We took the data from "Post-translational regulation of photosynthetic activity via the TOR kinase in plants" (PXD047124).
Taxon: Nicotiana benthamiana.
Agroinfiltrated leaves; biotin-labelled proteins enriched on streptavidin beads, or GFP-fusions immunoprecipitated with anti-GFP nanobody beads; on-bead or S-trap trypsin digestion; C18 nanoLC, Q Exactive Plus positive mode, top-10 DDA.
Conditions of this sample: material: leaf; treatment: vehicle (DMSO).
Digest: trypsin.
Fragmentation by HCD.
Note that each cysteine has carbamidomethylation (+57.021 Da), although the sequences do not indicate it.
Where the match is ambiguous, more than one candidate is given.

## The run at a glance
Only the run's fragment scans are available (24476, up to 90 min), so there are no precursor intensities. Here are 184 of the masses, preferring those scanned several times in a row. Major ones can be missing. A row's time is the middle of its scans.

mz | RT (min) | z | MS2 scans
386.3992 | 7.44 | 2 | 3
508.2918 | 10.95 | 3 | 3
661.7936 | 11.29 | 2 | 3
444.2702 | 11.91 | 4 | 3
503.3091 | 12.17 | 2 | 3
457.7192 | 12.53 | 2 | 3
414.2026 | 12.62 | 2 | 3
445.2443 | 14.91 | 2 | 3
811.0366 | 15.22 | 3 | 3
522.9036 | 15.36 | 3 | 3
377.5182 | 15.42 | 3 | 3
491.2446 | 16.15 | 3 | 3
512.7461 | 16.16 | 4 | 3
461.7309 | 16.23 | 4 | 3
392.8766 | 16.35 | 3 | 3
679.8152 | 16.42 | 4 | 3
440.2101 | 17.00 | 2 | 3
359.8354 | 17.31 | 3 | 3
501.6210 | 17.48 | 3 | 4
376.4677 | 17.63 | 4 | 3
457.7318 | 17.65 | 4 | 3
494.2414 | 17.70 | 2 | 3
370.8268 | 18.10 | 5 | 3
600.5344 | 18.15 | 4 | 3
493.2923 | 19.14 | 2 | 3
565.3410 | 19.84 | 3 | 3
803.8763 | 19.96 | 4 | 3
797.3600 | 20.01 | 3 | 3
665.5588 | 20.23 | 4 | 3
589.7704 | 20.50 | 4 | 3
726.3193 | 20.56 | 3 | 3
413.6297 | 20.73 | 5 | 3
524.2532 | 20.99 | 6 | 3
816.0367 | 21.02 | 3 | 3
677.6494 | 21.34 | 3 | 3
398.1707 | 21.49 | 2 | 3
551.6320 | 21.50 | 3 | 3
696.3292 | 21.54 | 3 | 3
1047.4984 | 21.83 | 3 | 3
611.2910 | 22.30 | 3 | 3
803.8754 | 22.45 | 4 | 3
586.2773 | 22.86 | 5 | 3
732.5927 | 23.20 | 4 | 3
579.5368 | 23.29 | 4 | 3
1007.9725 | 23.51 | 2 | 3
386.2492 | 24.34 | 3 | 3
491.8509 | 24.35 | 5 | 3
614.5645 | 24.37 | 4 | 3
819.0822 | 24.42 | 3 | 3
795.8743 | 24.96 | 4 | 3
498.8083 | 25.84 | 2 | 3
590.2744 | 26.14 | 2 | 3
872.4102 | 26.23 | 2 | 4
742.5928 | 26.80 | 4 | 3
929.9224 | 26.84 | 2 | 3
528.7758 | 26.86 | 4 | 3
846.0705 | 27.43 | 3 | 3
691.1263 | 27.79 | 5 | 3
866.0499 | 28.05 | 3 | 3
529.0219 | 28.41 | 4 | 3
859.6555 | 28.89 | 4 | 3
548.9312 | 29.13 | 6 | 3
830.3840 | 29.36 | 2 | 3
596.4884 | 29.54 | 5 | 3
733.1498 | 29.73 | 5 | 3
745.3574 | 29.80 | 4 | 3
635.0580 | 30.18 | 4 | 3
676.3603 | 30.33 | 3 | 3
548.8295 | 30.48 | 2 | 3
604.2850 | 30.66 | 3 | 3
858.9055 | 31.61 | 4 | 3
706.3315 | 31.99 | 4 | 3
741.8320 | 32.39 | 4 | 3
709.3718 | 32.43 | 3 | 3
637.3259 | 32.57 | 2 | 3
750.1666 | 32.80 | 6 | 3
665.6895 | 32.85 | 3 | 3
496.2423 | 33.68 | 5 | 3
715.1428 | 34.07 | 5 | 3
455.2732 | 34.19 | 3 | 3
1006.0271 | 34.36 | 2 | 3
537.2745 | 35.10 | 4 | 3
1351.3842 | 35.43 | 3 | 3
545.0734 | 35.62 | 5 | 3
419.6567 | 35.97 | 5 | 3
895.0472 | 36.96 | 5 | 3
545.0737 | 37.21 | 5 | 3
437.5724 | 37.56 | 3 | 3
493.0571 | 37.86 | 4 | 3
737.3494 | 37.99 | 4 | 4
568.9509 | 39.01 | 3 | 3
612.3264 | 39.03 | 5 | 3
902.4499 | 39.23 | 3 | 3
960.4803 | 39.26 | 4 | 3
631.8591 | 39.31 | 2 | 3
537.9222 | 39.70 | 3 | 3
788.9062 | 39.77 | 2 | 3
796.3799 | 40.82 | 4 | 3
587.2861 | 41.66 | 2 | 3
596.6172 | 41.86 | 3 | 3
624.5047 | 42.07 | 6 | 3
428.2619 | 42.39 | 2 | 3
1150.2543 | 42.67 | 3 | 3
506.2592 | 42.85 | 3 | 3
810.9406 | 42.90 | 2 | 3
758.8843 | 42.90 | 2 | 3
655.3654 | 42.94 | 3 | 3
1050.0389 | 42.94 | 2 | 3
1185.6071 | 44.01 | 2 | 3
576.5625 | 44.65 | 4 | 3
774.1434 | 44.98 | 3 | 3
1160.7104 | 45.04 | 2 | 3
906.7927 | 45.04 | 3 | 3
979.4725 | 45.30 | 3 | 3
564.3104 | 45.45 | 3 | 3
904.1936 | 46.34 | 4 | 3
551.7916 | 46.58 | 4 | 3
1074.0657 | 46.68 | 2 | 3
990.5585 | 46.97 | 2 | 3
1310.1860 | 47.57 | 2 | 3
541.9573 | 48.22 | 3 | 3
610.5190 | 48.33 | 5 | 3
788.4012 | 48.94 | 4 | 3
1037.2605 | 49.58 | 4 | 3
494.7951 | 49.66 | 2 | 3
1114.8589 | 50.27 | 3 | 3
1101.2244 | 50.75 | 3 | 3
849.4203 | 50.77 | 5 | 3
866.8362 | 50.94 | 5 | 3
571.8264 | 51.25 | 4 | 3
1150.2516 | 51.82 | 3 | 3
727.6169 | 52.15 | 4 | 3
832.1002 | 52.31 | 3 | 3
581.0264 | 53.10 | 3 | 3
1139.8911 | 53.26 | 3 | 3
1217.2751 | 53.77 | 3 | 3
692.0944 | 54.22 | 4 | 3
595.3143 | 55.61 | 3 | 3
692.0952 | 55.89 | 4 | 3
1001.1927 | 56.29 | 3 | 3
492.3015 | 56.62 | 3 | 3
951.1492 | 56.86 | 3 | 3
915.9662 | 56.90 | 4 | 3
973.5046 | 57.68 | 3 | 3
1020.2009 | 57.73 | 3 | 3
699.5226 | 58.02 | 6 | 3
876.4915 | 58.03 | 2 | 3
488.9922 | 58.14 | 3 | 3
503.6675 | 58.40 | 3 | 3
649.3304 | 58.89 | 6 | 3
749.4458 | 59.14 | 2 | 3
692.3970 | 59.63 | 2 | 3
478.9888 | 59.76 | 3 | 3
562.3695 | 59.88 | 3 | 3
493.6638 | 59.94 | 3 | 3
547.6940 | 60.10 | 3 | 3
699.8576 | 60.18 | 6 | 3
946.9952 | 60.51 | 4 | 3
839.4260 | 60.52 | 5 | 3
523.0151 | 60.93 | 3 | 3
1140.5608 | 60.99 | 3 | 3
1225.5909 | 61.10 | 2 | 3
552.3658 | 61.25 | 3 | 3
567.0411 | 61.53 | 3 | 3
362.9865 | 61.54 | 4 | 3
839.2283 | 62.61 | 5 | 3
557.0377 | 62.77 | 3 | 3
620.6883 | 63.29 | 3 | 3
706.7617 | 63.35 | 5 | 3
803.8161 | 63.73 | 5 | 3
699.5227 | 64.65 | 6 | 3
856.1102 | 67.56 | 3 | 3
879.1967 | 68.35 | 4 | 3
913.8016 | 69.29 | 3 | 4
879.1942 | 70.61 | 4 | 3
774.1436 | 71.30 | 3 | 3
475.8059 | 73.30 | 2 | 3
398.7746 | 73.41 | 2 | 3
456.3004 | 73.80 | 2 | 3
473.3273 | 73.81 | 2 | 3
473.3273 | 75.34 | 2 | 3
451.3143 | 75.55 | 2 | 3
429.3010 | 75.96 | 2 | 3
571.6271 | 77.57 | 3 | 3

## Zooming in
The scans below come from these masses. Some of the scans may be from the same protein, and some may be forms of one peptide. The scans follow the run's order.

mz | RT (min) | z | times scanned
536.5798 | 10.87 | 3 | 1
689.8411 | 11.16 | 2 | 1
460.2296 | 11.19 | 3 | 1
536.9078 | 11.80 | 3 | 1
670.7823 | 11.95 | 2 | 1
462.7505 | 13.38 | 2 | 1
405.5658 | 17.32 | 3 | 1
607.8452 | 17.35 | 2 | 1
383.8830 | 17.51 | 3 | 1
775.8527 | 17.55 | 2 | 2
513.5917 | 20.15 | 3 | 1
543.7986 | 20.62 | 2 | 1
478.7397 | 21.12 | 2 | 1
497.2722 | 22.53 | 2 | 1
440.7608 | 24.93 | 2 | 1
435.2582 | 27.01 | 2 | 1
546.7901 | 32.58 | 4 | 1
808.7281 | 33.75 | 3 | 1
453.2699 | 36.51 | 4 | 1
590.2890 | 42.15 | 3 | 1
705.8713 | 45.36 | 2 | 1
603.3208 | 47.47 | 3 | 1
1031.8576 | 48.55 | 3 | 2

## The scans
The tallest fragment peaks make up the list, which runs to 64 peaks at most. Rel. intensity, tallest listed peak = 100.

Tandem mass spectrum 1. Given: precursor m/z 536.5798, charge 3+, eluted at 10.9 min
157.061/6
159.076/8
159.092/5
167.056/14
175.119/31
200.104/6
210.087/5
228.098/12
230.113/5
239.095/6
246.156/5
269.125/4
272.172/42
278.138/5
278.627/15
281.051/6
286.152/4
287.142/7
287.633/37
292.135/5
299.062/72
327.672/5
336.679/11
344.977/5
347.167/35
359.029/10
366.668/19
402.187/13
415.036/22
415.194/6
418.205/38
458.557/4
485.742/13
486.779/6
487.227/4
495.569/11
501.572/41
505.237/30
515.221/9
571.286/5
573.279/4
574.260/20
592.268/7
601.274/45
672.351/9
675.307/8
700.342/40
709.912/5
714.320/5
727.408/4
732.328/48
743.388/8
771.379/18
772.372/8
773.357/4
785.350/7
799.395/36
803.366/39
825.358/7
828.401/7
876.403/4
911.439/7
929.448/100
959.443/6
Leading candidate: DLMVDASPIMCEAR [45%]
Marked peaks:
175.119	y1
246.156	y2
574.260	b5
714.320	b7-H2O
732.328	b7
876.403	y7

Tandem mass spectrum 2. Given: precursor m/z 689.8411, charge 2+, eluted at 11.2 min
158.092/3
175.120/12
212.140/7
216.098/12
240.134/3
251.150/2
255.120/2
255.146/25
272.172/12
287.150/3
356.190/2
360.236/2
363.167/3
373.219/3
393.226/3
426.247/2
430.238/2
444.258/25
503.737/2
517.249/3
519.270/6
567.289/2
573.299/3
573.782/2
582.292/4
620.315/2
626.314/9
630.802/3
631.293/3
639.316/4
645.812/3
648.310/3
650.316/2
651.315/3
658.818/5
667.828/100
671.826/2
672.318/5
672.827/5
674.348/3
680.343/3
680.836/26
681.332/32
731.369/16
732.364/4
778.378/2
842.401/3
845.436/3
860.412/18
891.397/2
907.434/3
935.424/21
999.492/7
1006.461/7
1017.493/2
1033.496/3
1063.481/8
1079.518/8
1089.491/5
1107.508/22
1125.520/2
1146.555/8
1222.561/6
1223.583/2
Leading candidate: TNFREGTEATPR [99%]
Marked peaks:
158.092	y1-NH3
175.120	y1
216.098	b2
255.146	y2-NH3
272.172	y2
356.190	y3-NH3
363.167	b3
373.219	y3
426.247	y4-H2O
444.258	y4
503.737	b9²⁺
519.270	b4
573.299	y5
573.782	y10-NH3²⁺
582.292	y10²⁺
620.315	a5
630.802	y11-NH3²⁺
639.316	y11²⁺
648.310	b5
674.348	y6
680.836	p-H2O²⁺
681.332	p-NH3²⁺
731.369	y7
842.401	y8-H2O
860.412	y8
907.434	a8
935.424	b8
999.492	y9-NH3
1006.461	b9
1079.518	a10
1089.491	b10-H2O
1107.508	b10
1146.555	y10-NH3

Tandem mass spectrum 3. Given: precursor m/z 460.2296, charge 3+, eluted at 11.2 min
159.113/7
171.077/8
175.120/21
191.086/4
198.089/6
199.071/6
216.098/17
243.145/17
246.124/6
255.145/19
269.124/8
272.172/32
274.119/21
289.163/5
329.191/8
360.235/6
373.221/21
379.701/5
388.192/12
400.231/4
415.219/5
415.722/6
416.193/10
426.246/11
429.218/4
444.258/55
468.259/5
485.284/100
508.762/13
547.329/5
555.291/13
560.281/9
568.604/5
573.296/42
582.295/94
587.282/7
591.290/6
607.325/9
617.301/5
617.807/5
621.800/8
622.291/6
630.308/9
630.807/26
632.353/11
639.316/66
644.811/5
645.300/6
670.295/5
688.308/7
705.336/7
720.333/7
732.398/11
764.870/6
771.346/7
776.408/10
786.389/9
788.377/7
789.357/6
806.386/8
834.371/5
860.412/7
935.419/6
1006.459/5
The same neutral mass as scan 2, in a different charge state and at about the same time. The peaks in common include scan 2's y1, y2, y3, y4, y5, y8, y10²⁺ and y11²⁺.
Leading candidate: TNFREGTEATPR [99%]
Marked peaks:
175.120	y1
198.089	b2-H2O
199.071	b2-NH3
216.098	b2
255.145	y2-NH3
272.172	y2
373.221	y3
426.246	y4-H2O
444.258	y4
508.762	y9²⁺
555.291	y5-H2O
573.296	y5
582.295	y10²⁺
630.308	b5-H2O
630.807	y11-NH3²⁺
639.316	y11²⁺
688.308	b6-NH3
705.336	b6
788.377	b7-H2O
789.357	b7-NH3
806.386	b7
860.412	y8
935.419	b8
1006.459	b9

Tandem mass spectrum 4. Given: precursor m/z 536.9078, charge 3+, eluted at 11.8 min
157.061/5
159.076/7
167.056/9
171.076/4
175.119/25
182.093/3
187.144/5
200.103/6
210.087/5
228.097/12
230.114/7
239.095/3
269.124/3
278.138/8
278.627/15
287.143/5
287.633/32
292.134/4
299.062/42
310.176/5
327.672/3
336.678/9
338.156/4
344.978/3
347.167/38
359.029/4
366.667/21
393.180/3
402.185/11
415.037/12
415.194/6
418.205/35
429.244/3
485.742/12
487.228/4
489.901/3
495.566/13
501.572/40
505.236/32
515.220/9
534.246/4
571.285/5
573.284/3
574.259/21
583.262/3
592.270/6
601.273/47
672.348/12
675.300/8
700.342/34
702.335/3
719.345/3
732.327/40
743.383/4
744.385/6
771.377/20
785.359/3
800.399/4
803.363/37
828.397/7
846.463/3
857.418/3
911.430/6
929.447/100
Leading candidate: no peptide assigned

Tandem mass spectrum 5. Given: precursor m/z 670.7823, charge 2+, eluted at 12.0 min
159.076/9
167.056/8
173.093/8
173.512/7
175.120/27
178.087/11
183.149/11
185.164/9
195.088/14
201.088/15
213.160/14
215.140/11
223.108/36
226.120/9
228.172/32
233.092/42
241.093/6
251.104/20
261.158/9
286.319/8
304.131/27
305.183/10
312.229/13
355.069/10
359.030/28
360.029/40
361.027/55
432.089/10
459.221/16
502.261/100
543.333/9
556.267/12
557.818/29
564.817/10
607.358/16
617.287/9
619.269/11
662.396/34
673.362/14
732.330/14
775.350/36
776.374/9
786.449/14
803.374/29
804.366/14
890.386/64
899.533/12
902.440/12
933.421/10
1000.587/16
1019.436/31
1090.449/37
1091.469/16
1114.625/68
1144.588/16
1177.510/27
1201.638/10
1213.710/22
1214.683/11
Leading candidate: YSAEDGTDPTER [99%]
Marked peaks:
175.120	y1
223.108	a2
233.092	b2-H2O
251.104	b2
304.131	b3-H2O
502.261	y4
617.287	y5
775.350	y7
890.386	y8
1019.436	y9
1090.449	y10
1177.510	y11

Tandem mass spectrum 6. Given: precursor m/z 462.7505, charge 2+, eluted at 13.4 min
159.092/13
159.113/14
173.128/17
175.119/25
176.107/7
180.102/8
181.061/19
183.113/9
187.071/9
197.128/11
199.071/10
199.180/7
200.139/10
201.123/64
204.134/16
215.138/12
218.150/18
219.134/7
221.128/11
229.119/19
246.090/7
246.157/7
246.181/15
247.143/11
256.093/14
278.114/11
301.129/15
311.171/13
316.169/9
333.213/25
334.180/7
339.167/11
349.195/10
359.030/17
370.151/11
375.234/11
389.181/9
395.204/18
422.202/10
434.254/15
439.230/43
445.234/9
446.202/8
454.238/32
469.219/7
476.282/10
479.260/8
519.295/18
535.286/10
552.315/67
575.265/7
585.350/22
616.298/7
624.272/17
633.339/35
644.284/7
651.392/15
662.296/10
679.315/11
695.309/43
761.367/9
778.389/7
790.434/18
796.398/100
Leading candidate: KYNWSVK [99%]
Marked peaks:
159.092	immonium W
246.181	y2
333.213	y3
389.181	b3-NH3
454.238	p-NH3²⁺
519.295	y4
575.265	b4-NH3
633.339	y5
662.296	b5-NH3
679.315	b5
761.367	b6-NH3
778.389	b6
796.398	y6

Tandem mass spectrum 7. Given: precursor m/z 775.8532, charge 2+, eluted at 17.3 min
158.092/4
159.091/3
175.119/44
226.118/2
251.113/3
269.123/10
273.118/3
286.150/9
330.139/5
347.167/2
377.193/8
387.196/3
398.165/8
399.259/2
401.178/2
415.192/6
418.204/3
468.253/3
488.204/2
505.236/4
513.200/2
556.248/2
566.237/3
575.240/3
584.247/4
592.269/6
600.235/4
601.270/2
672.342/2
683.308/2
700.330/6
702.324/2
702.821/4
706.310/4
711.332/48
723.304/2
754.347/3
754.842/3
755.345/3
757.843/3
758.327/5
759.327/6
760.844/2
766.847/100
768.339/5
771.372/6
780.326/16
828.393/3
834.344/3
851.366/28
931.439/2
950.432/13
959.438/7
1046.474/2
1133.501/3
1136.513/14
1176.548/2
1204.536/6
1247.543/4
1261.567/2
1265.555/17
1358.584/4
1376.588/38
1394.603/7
Leading candidate: ERDSDRM[Oxidation]VQNER [85%]
Marked peaks:
158.092	y1-NH3
175.119	y1
269.123	b2-NH3
286.150	b2
401.178	b3
418.204	y3
488.204	b4
702.324	y11-H2O²⁺
702.821	y11-NH3²⁺
711.332	y11²⁺
766.847	p-H2O²⁺
931.439	y7-NH3
1046.474	y8-NH3
1133.501	b9
1247.543	b10
1265.555	y10
1358.584	b11-H2O
1376.588	b11

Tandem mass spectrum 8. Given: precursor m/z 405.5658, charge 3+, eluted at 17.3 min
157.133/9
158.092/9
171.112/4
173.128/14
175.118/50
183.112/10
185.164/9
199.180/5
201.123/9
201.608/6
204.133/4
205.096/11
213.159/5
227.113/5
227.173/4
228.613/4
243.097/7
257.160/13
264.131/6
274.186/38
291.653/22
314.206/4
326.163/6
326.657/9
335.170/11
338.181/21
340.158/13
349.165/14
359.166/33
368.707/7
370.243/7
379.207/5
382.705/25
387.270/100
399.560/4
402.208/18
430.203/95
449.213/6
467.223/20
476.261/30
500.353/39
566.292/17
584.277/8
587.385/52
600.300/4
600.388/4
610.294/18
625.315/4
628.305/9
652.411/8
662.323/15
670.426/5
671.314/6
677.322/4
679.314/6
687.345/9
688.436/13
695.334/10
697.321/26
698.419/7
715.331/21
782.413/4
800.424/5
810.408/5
Leading candidate: SRDAPTSLLVR [99%]
Marked peaks:
158.092	y1-NH3
173.128	SL-CO internal
175.118	y1
183.112	SL-H2O internal
185.164	LV-CO internal
199.180	LL-CO internal
201.123	SL internal
213.159	LV internal
227.113	b2-NH3
227.173	LL internal
257.160	y2-NH3
264.131	b5²⁺
274.186	y2
314.206	SLL internal
349.165	b7-H2O²⁺
359.166	b3
370.243	y3-NH3
387.270	y3
399.560	p-H2O³⁺
402.208	a4
430.203	b4
500.353	y4
587.385	y5
610.294	b6-H2O
628.305	b6
670.426	y6-H2O
688.436	y6
697.321	b7-H2O
715.331	b7
810.408	b8-H2O

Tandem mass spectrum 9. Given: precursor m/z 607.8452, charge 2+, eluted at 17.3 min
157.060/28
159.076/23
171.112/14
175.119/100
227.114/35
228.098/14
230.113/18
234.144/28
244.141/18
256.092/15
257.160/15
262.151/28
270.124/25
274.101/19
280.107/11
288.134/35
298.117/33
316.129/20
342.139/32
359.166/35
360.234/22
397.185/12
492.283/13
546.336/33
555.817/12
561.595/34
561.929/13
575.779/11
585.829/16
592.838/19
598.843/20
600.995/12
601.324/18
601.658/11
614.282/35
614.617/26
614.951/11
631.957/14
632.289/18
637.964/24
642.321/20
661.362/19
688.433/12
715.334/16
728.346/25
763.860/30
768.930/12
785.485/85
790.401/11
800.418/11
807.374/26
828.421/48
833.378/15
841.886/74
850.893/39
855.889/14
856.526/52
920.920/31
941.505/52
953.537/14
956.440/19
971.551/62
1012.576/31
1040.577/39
Same neutral mass as scan 8, in a different charge state and at about the same time. Shared peaks include scan 8's b3, b7, y1 and y6.
Leading candidate: SRDAPTSLLVR [99%]
Marked peaks:
175.119	y1
227.114	b2-NH3
244.141	b2
257.160	y2-NH3
342.139	b3-NH3
359.166	b3
555.817	y10-NH3²⁺
598.843	p-H2O²⁺
688.433	y6
715.334	b7
785.485	y7
828.421	b8
856.526	y8
941.505	b9
953.537	y9-H2O
971.551	y9
1012.576	a10
1040.577	b10

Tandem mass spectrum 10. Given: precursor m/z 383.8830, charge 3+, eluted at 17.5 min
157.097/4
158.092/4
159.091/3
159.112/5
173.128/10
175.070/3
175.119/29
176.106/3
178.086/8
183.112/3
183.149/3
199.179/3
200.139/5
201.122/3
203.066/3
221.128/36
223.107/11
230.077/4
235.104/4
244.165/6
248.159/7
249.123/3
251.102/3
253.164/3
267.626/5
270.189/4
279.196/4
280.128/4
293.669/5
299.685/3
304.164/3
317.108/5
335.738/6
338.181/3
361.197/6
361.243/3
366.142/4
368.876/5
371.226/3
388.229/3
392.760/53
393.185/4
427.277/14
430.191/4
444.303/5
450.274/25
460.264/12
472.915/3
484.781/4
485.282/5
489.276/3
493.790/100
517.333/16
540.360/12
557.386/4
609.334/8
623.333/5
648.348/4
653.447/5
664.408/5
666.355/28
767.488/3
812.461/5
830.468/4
Leading candidate: YSDNLILRR [99%]
Marked peaks:
158.092	y1-NH3
175.070	SD-CO internal
175.119	y1
203.066	SD internal
223.107	a2
230.077	DN internal
251.102	b2
270.189	LR internal
279.196	y4²⁺
317.108	SDN internal
335.738	y5²⁺
392.760	y6²⁺
427.277	y3-NH3
430.191	SDNL internal
444.303	y3
450.274	y7²⁺
484.781	y8-H2O²⁺
485.282	y8-H2O²⁺ 13C
493.790	y8²⁺
540.360	y4-NH3
557.386	y4
653.447	y5-NH3
767.488	y6-NH3

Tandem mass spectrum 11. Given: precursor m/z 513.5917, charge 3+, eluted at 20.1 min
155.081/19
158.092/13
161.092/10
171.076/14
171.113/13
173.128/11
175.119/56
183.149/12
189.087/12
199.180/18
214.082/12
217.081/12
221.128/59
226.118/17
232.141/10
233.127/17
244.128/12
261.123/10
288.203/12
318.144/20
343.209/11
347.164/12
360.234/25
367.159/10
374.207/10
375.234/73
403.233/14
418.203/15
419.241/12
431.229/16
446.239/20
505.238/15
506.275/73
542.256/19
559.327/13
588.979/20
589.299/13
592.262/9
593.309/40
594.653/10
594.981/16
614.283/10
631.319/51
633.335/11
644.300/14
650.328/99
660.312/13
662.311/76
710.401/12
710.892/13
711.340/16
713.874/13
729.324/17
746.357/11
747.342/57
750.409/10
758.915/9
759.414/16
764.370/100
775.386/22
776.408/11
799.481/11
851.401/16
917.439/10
Leading candidate: TDKPYGINGSMSLR [99%]
Marked peaks:
158.092	y1-NH3
171.113	GI internal
175.119	y1
189.087	a2
217.081	b2
233.127	PY-CO internal
244.128	DK internal
261.123	PY internal
288.203	y2
318.144	PYG internal
375.234	y3
431.229	PYGI internal
446.239	KPYG internal
506.275	y4
593.309	y5
644.300	b6-H2O
650.328	y6
662.311	b6
746.357	y7-H2O
747.342	y7-NH3
764.370	y7

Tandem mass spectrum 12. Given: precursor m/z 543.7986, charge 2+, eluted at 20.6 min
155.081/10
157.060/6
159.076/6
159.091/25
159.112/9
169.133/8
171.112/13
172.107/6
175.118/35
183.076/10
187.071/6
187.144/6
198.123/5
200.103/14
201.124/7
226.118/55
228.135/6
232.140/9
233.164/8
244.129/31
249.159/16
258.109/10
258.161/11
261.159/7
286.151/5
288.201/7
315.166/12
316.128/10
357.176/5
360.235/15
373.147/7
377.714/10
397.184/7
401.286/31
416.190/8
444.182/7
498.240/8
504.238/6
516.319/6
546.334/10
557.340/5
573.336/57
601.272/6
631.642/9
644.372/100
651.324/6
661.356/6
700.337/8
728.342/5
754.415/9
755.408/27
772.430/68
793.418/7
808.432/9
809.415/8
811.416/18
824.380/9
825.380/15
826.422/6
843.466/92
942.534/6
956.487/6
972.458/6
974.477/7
Leading candidate: GSVAQAGDLLR [99%]
Marked peaks:
171.112	VA internal
172.107	AQ-CO internal
175.118	y1
200.103	AQ internal
226.118	b3-H2O
244.129	b3
288.201	y2
315.166	b4
357.176	AGDL internal
377.714	y7-H2O²⁺
401.286	y3
573.336	y5
644.372	y6
754.415	y7-H2O
755.408	y7-NH3
772.430	y7
843.466	y8
942.534	y9

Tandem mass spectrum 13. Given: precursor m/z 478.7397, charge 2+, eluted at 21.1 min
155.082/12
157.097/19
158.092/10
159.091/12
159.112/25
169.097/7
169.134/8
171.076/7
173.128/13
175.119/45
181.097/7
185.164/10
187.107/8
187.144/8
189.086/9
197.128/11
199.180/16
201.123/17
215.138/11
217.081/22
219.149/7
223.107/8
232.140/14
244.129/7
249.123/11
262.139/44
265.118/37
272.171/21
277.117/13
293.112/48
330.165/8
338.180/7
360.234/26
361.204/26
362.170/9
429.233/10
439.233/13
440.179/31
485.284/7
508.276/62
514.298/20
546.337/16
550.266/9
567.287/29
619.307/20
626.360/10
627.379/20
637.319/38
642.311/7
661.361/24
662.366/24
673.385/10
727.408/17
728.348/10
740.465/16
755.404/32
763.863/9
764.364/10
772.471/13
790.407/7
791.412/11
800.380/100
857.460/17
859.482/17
Leading candidate: GVYQ[Deamidated]FVDK [99%]
Marked peaks:
157.097	b2
244.129	y2-H2O
262.139	y2
361.204	y3
362.170	FVD internal
440.179	YQ[Deamidated]F internal
508.276	y4
619.307	y5-H2O
637.319	y5
800.380	y6

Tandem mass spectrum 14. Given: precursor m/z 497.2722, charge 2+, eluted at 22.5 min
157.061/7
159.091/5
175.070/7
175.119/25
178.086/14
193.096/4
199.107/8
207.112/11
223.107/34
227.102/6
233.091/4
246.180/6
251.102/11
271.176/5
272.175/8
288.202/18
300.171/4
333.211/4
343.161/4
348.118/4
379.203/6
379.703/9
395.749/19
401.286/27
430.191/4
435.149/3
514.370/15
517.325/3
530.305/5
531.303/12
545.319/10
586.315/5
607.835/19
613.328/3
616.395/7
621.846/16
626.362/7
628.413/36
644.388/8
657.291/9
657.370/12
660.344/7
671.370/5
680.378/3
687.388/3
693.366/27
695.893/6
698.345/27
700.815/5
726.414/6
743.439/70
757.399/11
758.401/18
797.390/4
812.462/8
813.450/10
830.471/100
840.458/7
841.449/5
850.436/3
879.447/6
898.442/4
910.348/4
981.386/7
Against scan 10, this peptide measures about 156.10 Da lighter. Recurring here: scan 10's b2 and y1. Moved by the same mass: scan 10's y3 to 288.202 (y2 here), y4 to 401.286 (y3 here).
Leading candidate: YSDNLILR [99%]
Marked peaks:
175.119	y1
223.107	a2
233.091	b2-H2O
251.102	b2
271.176	y2-NH3
288.202	y2
343.161	DNL internal
348.118	b3-H2O
401.286	y3
430.191	SDNL internal
514.370	y4
628.413	y5
726.414	y6-NH3
743.439	y6
812.462	y7-H2O
813.450	y7-NH3
830.471	y7

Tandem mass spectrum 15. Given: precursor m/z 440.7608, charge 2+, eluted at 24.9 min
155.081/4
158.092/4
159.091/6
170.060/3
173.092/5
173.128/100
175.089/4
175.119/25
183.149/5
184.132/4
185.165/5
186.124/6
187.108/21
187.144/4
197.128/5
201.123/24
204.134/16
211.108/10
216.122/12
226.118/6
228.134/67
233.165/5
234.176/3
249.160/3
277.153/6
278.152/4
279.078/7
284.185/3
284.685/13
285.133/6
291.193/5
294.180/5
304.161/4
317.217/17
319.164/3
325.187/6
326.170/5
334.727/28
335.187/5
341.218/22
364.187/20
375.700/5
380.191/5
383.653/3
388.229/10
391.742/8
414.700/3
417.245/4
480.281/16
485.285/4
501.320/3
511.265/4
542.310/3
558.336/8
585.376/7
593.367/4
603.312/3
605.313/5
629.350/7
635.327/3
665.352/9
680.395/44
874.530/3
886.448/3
Leading candidate: SLSLYLGK [95%]
Marked peaks:
173.128	a2
186.124	y2-H2O
187.108	y2-NH3
201.123	b2
204.134	y2
317.217	y3
364.187	SLY internal
480.281	y4
593.367	y5
680.395	y6

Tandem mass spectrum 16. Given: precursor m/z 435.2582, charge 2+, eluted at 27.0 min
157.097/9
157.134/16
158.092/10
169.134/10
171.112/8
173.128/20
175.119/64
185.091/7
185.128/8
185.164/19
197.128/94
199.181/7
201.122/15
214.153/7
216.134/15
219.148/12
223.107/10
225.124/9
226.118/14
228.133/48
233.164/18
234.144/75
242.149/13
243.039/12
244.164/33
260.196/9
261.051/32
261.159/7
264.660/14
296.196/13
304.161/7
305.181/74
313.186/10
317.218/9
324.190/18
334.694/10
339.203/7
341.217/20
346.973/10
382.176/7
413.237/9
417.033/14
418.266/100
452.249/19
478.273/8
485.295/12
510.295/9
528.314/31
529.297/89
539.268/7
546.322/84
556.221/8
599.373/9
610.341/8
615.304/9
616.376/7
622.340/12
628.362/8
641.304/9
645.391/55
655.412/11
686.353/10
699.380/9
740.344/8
Leading candidate: [Gln->pyro-Glu]-QIVQLASK [98%]
Marked peaks:
157.134	LA-CO internal
185.128	LA internal
197.128	a2
201.122	y4-NH3²⁺
214.153	QL-CO internal
216.134	y2-H2O
225.124	b2
228.133	VQ internal
234.144	y2
242.149	QL internal
264.660	y5-H2O²⁺
296.196	a3
305.181	y3
313.186	QLA internal
324.190	b3
341.217	IVQ internal
418.266	y4
452.249	b4
528.314	y5-H2O
529.297	y5-NH3
546.322	y5
628.362	y6-NH3
645.391	y6

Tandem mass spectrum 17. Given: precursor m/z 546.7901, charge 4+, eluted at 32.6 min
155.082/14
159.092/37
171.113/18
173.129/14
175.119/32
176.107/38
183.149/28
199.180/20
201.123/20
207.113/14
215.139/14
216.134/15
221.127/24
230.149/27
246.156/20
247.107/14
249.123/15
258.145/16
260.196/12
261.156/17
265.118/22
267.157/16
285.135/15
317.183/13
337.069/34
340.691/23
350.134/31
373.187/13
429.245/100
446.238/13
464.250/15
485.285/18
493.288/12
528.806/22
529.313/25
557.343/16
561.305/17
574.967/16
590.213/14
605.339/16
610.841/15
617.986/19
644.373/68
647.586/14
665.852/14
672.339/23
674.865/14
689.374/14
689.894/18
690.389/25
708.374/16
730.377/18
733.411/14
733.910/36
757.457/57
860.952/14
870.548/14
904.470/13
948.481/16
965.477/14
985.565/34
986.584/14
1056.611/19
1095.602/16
Leading candidate: FTKSPFQEYADILSKPANK [99%]
Marked peaks:
221.127	a2
249.123	b2
261.156	y2
317.183	TKS internal
350.134	YAD internal
373.187	PFQ internal
429.245	y4
446.238	b4-H2O
464.250	b4
493.288	y9²⁺
528.806	y10²⁺
529.313	y10²⁺ 13C
557.343	y5
561.305	b5
644.373	y6
665.852	y12-H2O²⁺
674.865	y12²⁺
708.374	b6
730.377	y13-NH3²⁺
757.457	y7
860.952	y15²⁺
870.548	y8
904.470	y16²⁺
965.477	b8
985.565	y9
1056.611	y10

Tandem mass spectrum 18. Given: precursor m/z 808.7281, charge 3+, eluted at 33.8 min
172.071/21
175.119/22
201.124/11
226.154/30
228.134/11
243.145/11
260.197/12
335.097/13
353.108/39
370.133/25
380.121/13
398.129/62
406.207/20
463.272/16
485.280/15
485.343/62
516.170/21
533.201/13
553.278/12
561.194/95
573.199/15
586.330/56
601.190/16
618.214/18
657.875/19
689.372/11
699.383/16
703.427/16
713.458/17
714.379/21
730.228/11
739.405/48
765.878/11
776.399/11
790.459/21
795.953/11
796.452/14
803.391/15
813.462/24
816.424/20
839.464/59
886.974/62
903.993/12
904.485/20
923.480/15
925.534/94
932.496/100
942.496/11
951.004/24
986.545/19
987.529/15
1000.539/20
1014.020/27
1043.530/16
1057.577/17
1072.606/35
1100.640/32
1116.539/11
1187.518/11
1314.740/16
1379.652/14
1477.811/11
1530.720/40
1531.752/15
Leading candidate: [Gln->pyro-Glu]-QDGNYGESIYGGKFPDEVPKLK [99%]
Marked peaks:
172.071	GN internal
201.124	SI internal
226.154	PK internal
243.145	GGK internal
260.197	y2
370.133	a4
380.121	b4-H2O
398.129	b4
406.207	YGGK internal
463.272	y8²⁺
485.343	y4
533.201	a5
561.194	b5
601.190	b6-NH3
618.214	b6
657.875	y12²⁺
713.458	y6
730.228	b7-NH3
739.405	y13²⁺
795.953	y14²⁺
796.452	y14²⁺ 13C
839.464	y15²⁺
903.993	y16²⁺
923.480	y17-H2O²⁺
925.534	y8
932.496	y17²⁺
1014.020	y18²⁺
1072.606	y9
1314.740	y12
1477.811	y13

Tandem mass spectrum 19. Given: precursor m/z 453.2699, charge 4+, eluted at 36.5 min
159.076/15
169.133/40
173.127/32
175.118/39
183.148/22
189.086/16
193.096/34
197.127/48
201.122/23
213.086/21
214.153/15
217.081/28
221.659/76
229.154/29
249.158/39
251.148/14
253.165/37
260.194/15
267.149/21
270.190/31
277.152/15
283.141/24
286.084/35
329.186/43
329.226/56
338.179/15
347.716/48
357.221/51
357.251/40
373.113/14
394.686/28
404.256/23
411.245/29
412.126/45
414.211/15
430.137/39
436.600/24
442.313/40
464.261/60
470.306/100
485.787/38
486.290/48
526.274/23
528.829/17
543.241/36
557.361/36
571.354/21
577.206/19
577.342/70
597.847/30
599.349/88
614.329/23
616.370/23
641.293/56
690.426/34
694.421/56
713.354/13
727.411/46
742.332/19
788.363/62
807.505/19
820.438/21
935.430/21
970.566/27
Leading candidate: IRSLEQIYLHSLPIK [99%]
Marked peaks:
253.165	b2-NH3
260.194	y2
270.190	b2
329.226	a3
338.179	LHS internal
347.716	y6²⁺
357.221	b3
357.251	y3
404.256	y7²⁺
414.211	YLH internal
442.313	a4
470.306	b4
485.787	y8²⁺
557.361	y5
571.354	a5
597.847	y10-NH3²⁺
599.349	b5
694.421	y6
727.411	b6
807.505	y7
970.566	y8

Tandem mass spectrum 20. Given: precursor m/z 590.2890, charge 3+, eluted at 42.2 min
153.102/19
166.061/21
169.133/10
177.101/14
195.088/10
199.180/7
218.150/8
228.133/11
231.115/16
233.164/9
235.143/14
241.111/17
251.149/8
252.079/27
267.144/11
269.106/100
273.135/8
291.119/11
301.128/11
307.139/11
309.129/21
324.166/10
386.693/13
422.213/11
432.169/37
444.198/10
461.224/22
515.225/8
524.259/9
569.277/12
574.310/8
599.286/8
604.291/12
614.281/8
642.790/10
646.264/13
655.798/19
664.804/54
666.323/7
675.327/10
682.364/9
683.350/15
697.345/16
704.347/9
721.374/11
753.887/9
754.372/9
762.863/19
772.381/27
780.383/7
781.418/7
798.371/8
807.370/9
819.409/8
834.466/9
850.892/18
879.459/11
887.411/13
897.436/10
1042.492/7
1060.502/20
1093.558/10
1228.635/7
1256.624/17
Leading candidate: GFGFVQFVDPADAAEAK [90%]
Marked peaks:
177.101	a2
218.150	y2
386.693	y8²⁺
604.291	y6
675.327	y7
754.372	y14²⁺
772.381	y8
887.411	y9

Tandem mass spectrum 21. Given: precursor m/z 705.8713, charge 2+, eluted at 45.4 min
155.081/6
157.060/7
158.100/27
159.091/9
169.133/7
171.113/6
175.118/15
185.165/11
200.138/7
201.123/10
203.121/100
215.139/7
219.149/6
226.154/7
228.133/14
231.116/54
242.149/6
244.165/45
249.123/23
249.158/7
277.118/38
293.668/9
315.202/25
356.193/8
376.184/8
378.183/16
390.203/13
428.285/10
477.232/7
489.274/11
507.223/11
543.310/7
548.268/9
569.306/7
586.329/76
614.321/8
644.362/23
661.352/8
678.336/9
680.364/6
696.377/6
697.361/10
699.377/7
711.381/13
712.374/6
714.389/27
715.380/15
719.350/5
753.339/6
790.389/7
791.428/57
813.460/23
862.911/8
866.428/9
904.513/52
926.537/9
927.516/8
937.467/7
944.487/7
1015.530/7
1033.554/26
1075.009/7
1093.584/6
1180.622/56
Leading candidate: MVFELFTDIAPK [99%]
Marked peaks:
203.121	a2
226.154	y2-H2O
231.116	b2
244.165	y2
249.123	FT internal
277.118	FE internal
315.202	y3
376.184	VFE internal
378.183	b3
390.203	FEL internal
428.285	y4
477.232	LFTD internal
507.223	b4
543.310	y5
644.362	y6
697.361	p-NH3²⁺
791.428	y7
904.513	y8
1033.554	y9
1180.622	y10

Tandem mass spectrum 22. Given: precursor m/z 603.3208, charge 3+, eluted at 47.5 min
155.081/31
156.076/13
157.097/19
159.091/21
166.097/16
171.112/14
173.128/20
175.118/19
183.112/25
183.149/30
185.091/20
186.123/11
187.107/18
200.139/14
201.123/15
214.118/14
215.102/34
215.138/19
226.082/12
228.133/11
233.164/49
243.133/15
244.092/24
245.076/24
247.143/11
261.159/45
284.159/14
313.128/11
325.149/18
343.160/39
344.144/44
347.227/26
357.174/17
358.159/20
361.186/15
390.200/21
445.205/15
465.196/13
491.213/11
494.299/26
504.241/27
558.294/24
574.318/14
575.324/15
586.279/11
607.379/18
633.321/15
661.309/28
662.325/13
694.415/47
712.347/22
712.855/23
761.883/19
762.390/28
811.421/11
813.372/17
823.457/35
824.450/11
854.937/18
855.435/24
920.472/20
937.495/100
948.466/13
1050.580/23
Leading candidate: VDEIFGPINESLFSIK [99%]
Marked peaks:
187.107	a2
215.102	b2
344.144	b3
347.227	y3
357.174	INE internal
358.159	DEI internal
390.200	EIF internal
494.299	y4
574.318	y10²⁺
586.279	b5-H2O
607.379	y5
633.321	a6
661.309	b6
694.415	y6
823.457	y7
854.937	y15²⁺
855.435	y15²⁺ 13C
920.472	y8-NH3
937.495	y8
1050.580	y9

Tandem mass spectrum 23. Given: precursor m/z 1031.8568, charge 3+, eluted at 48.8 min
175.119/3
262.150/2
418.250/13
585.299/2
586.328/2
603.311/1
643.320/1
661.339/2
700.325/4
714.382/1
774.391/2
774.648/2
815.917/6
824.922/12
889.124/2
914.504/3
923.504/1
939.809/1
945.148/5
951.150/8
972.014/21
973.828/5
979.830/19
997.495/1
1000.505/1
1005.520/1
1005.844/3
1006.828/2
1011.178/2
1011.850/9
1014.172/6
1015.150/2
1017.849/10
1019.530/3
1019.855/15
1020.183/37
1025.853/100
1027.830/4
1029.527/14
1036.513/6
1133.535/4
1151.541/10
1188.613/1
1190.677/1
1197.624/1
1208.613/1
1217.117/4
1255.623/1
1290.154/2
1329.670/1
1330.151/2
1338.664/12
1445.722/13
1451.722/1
Leading candidate: unidentified

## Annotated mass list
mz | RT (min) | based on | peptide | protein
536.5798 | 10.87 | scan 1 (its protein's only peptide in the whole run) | DLMVDASPIMCEAR (only a guess) | F-box/kelch-repeat protein At3g06240-like (A0A1U7XLR4), if the peptide is right (rests on one peptide)
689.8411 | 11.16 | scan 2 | TNFREGTEATPR | Ribosomal protein L37 (A0A1U7X7P3)
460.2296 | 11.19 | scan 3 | TNFREGTEATPR | Ribosomal protein L37 (A0A1U7X7P3)
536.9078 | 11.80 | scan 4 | unknown | -
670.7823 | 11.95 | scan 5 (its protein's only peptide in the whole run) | YSAEDGTDPTER | Nuclear cap-binding protein subunit 1 (A0A1S4D9Z6) (rests on one peptide)
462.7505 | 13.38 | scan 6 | KYNWSVK | Ribosomal protein L37 (A0A1U7X7P3)
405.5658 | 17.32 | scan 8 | SRDAPTSLLVR | Serine/arginine-rich SC35-like splicing factor SCL33 (A0A1U7WII2)
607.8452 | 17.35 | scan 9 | SRDAPTSLLVR | Serine/arginine-rich SC35-like splicing factor SCL33 (A0A1U7WII2)
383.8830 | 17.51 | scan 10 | YSDNLILRR | rpl2-A
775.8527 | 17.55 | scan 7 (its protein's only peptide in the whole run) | ERDSDRM[Oxidation]VQNER | FHA domain-containing protein DDL isoform X1 (A0A1U7YA21) (rests on one peptide)
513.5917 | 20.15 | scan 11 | TDKPYGINGSMSLR | PSBR
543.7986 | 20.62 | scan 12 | GSVAQAGDLLR | peptidylprolyl isomerase (A0A1S4AKN4)
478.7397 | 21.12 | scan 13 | GVYQ[Deamidated]FVDK | PSBR
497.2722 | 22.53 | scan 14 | YSDNLILR | rpl2-A
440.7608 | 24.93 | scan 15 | SLSLYLGK | Protein PHOSPHATE-INDUCED 1-like (A0A1S3YSE5)
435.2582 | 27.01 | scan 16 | [Gln->pyro-Glu]-QIVQLASK | Protein PHOSPHATE-INDUCED 1-like (A0A1S3YSE5)
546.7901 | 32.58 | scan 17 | FTKSPFQEYADILSKPANK | Small ribosomal subunit protein uS5 (A0A1U7Y544)
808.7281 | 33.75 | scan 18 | [Gln->pyro-Glu]-QDGNYGESIYGGKFPDEVPKLK | peptidylprolyl isomerase (A0A1S4AKN4)
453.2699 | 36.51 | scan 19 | IRSLEQIYLHSLPIK | Small ribosomal subunit protein uS5 (A0A1U7Y544)
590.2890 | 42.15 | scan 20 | GFGFVQFVDPADAAEAK | Serine/arginine-rich SC35-like splicing factor SCL33 (A0A1U7WII2)
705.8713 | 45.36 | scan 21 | MVFELFTDIAPK | peptidylprolyl isomerase (A0A1S4AKN4)
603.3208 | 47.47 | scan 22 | VDEIFGPINESLFSIK | H/ACA ribonucleoprotein complex subunit (A0A1U7Y847)
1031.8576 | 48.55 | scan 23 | unknown | -

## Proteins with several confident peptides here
- Scans 2, 3 and 6: 2 peptides of Ribosomal protein L37 (LOC104233939, A0A1U7X7P3, Nicotiana sylvestris). These scans cover residues 46-52 and 76-87 of its 95 residues.
- Scans 8, 9 and 20: 2 peptides of Serine/arginine-rich SC35-like splicing factor SCL33 (LOC104227823, A0A1U7WII2, Nicotiana sylvestris). These scans cover residues 32-42 and 79-95 of its 263 residues.
- Scans 10 and 14: 2 peptides of Large ribosomal subunit protein uL2cz/uL2cy (rpl2-A, Q3C1N6, Nicotiana sylvestris). These scans cover residues 263-271 of its 274 residues.
- Scans 11 and 13: 2 peptides of Photosystem II 10 kDa polypeptide, chloroplastic (PSBR, Q40519, Nicotiana tabacum). These scans cover residues 45-58 and 72-79 of its 136 residues.
- Scans 12, 18 and 21: 3 peptides of peptidylprolyl isomerase (LOC107798663, A0A1S4AKN4, Nicotiana tabacum). These scans cover residues 22-33 and 69-101 of its 802 residues.
- Scans 15 and 16: 2 peptides of Protein PHOSPHATE-INDUCED 1-like (LOC107779136, A0A1S3YSE5, Nicotiana tabacum). These scans cover residues 112-119 and 136-143 of its 319 residues.
- Scans 17 and 19: 2 peptides of Small ribosomal subunit protein uS5 (LOC104243561, A0A1U7Y544, Nicotiana sylvestris). These scans cover residues 59-73 and 245-263 of its 280 residues.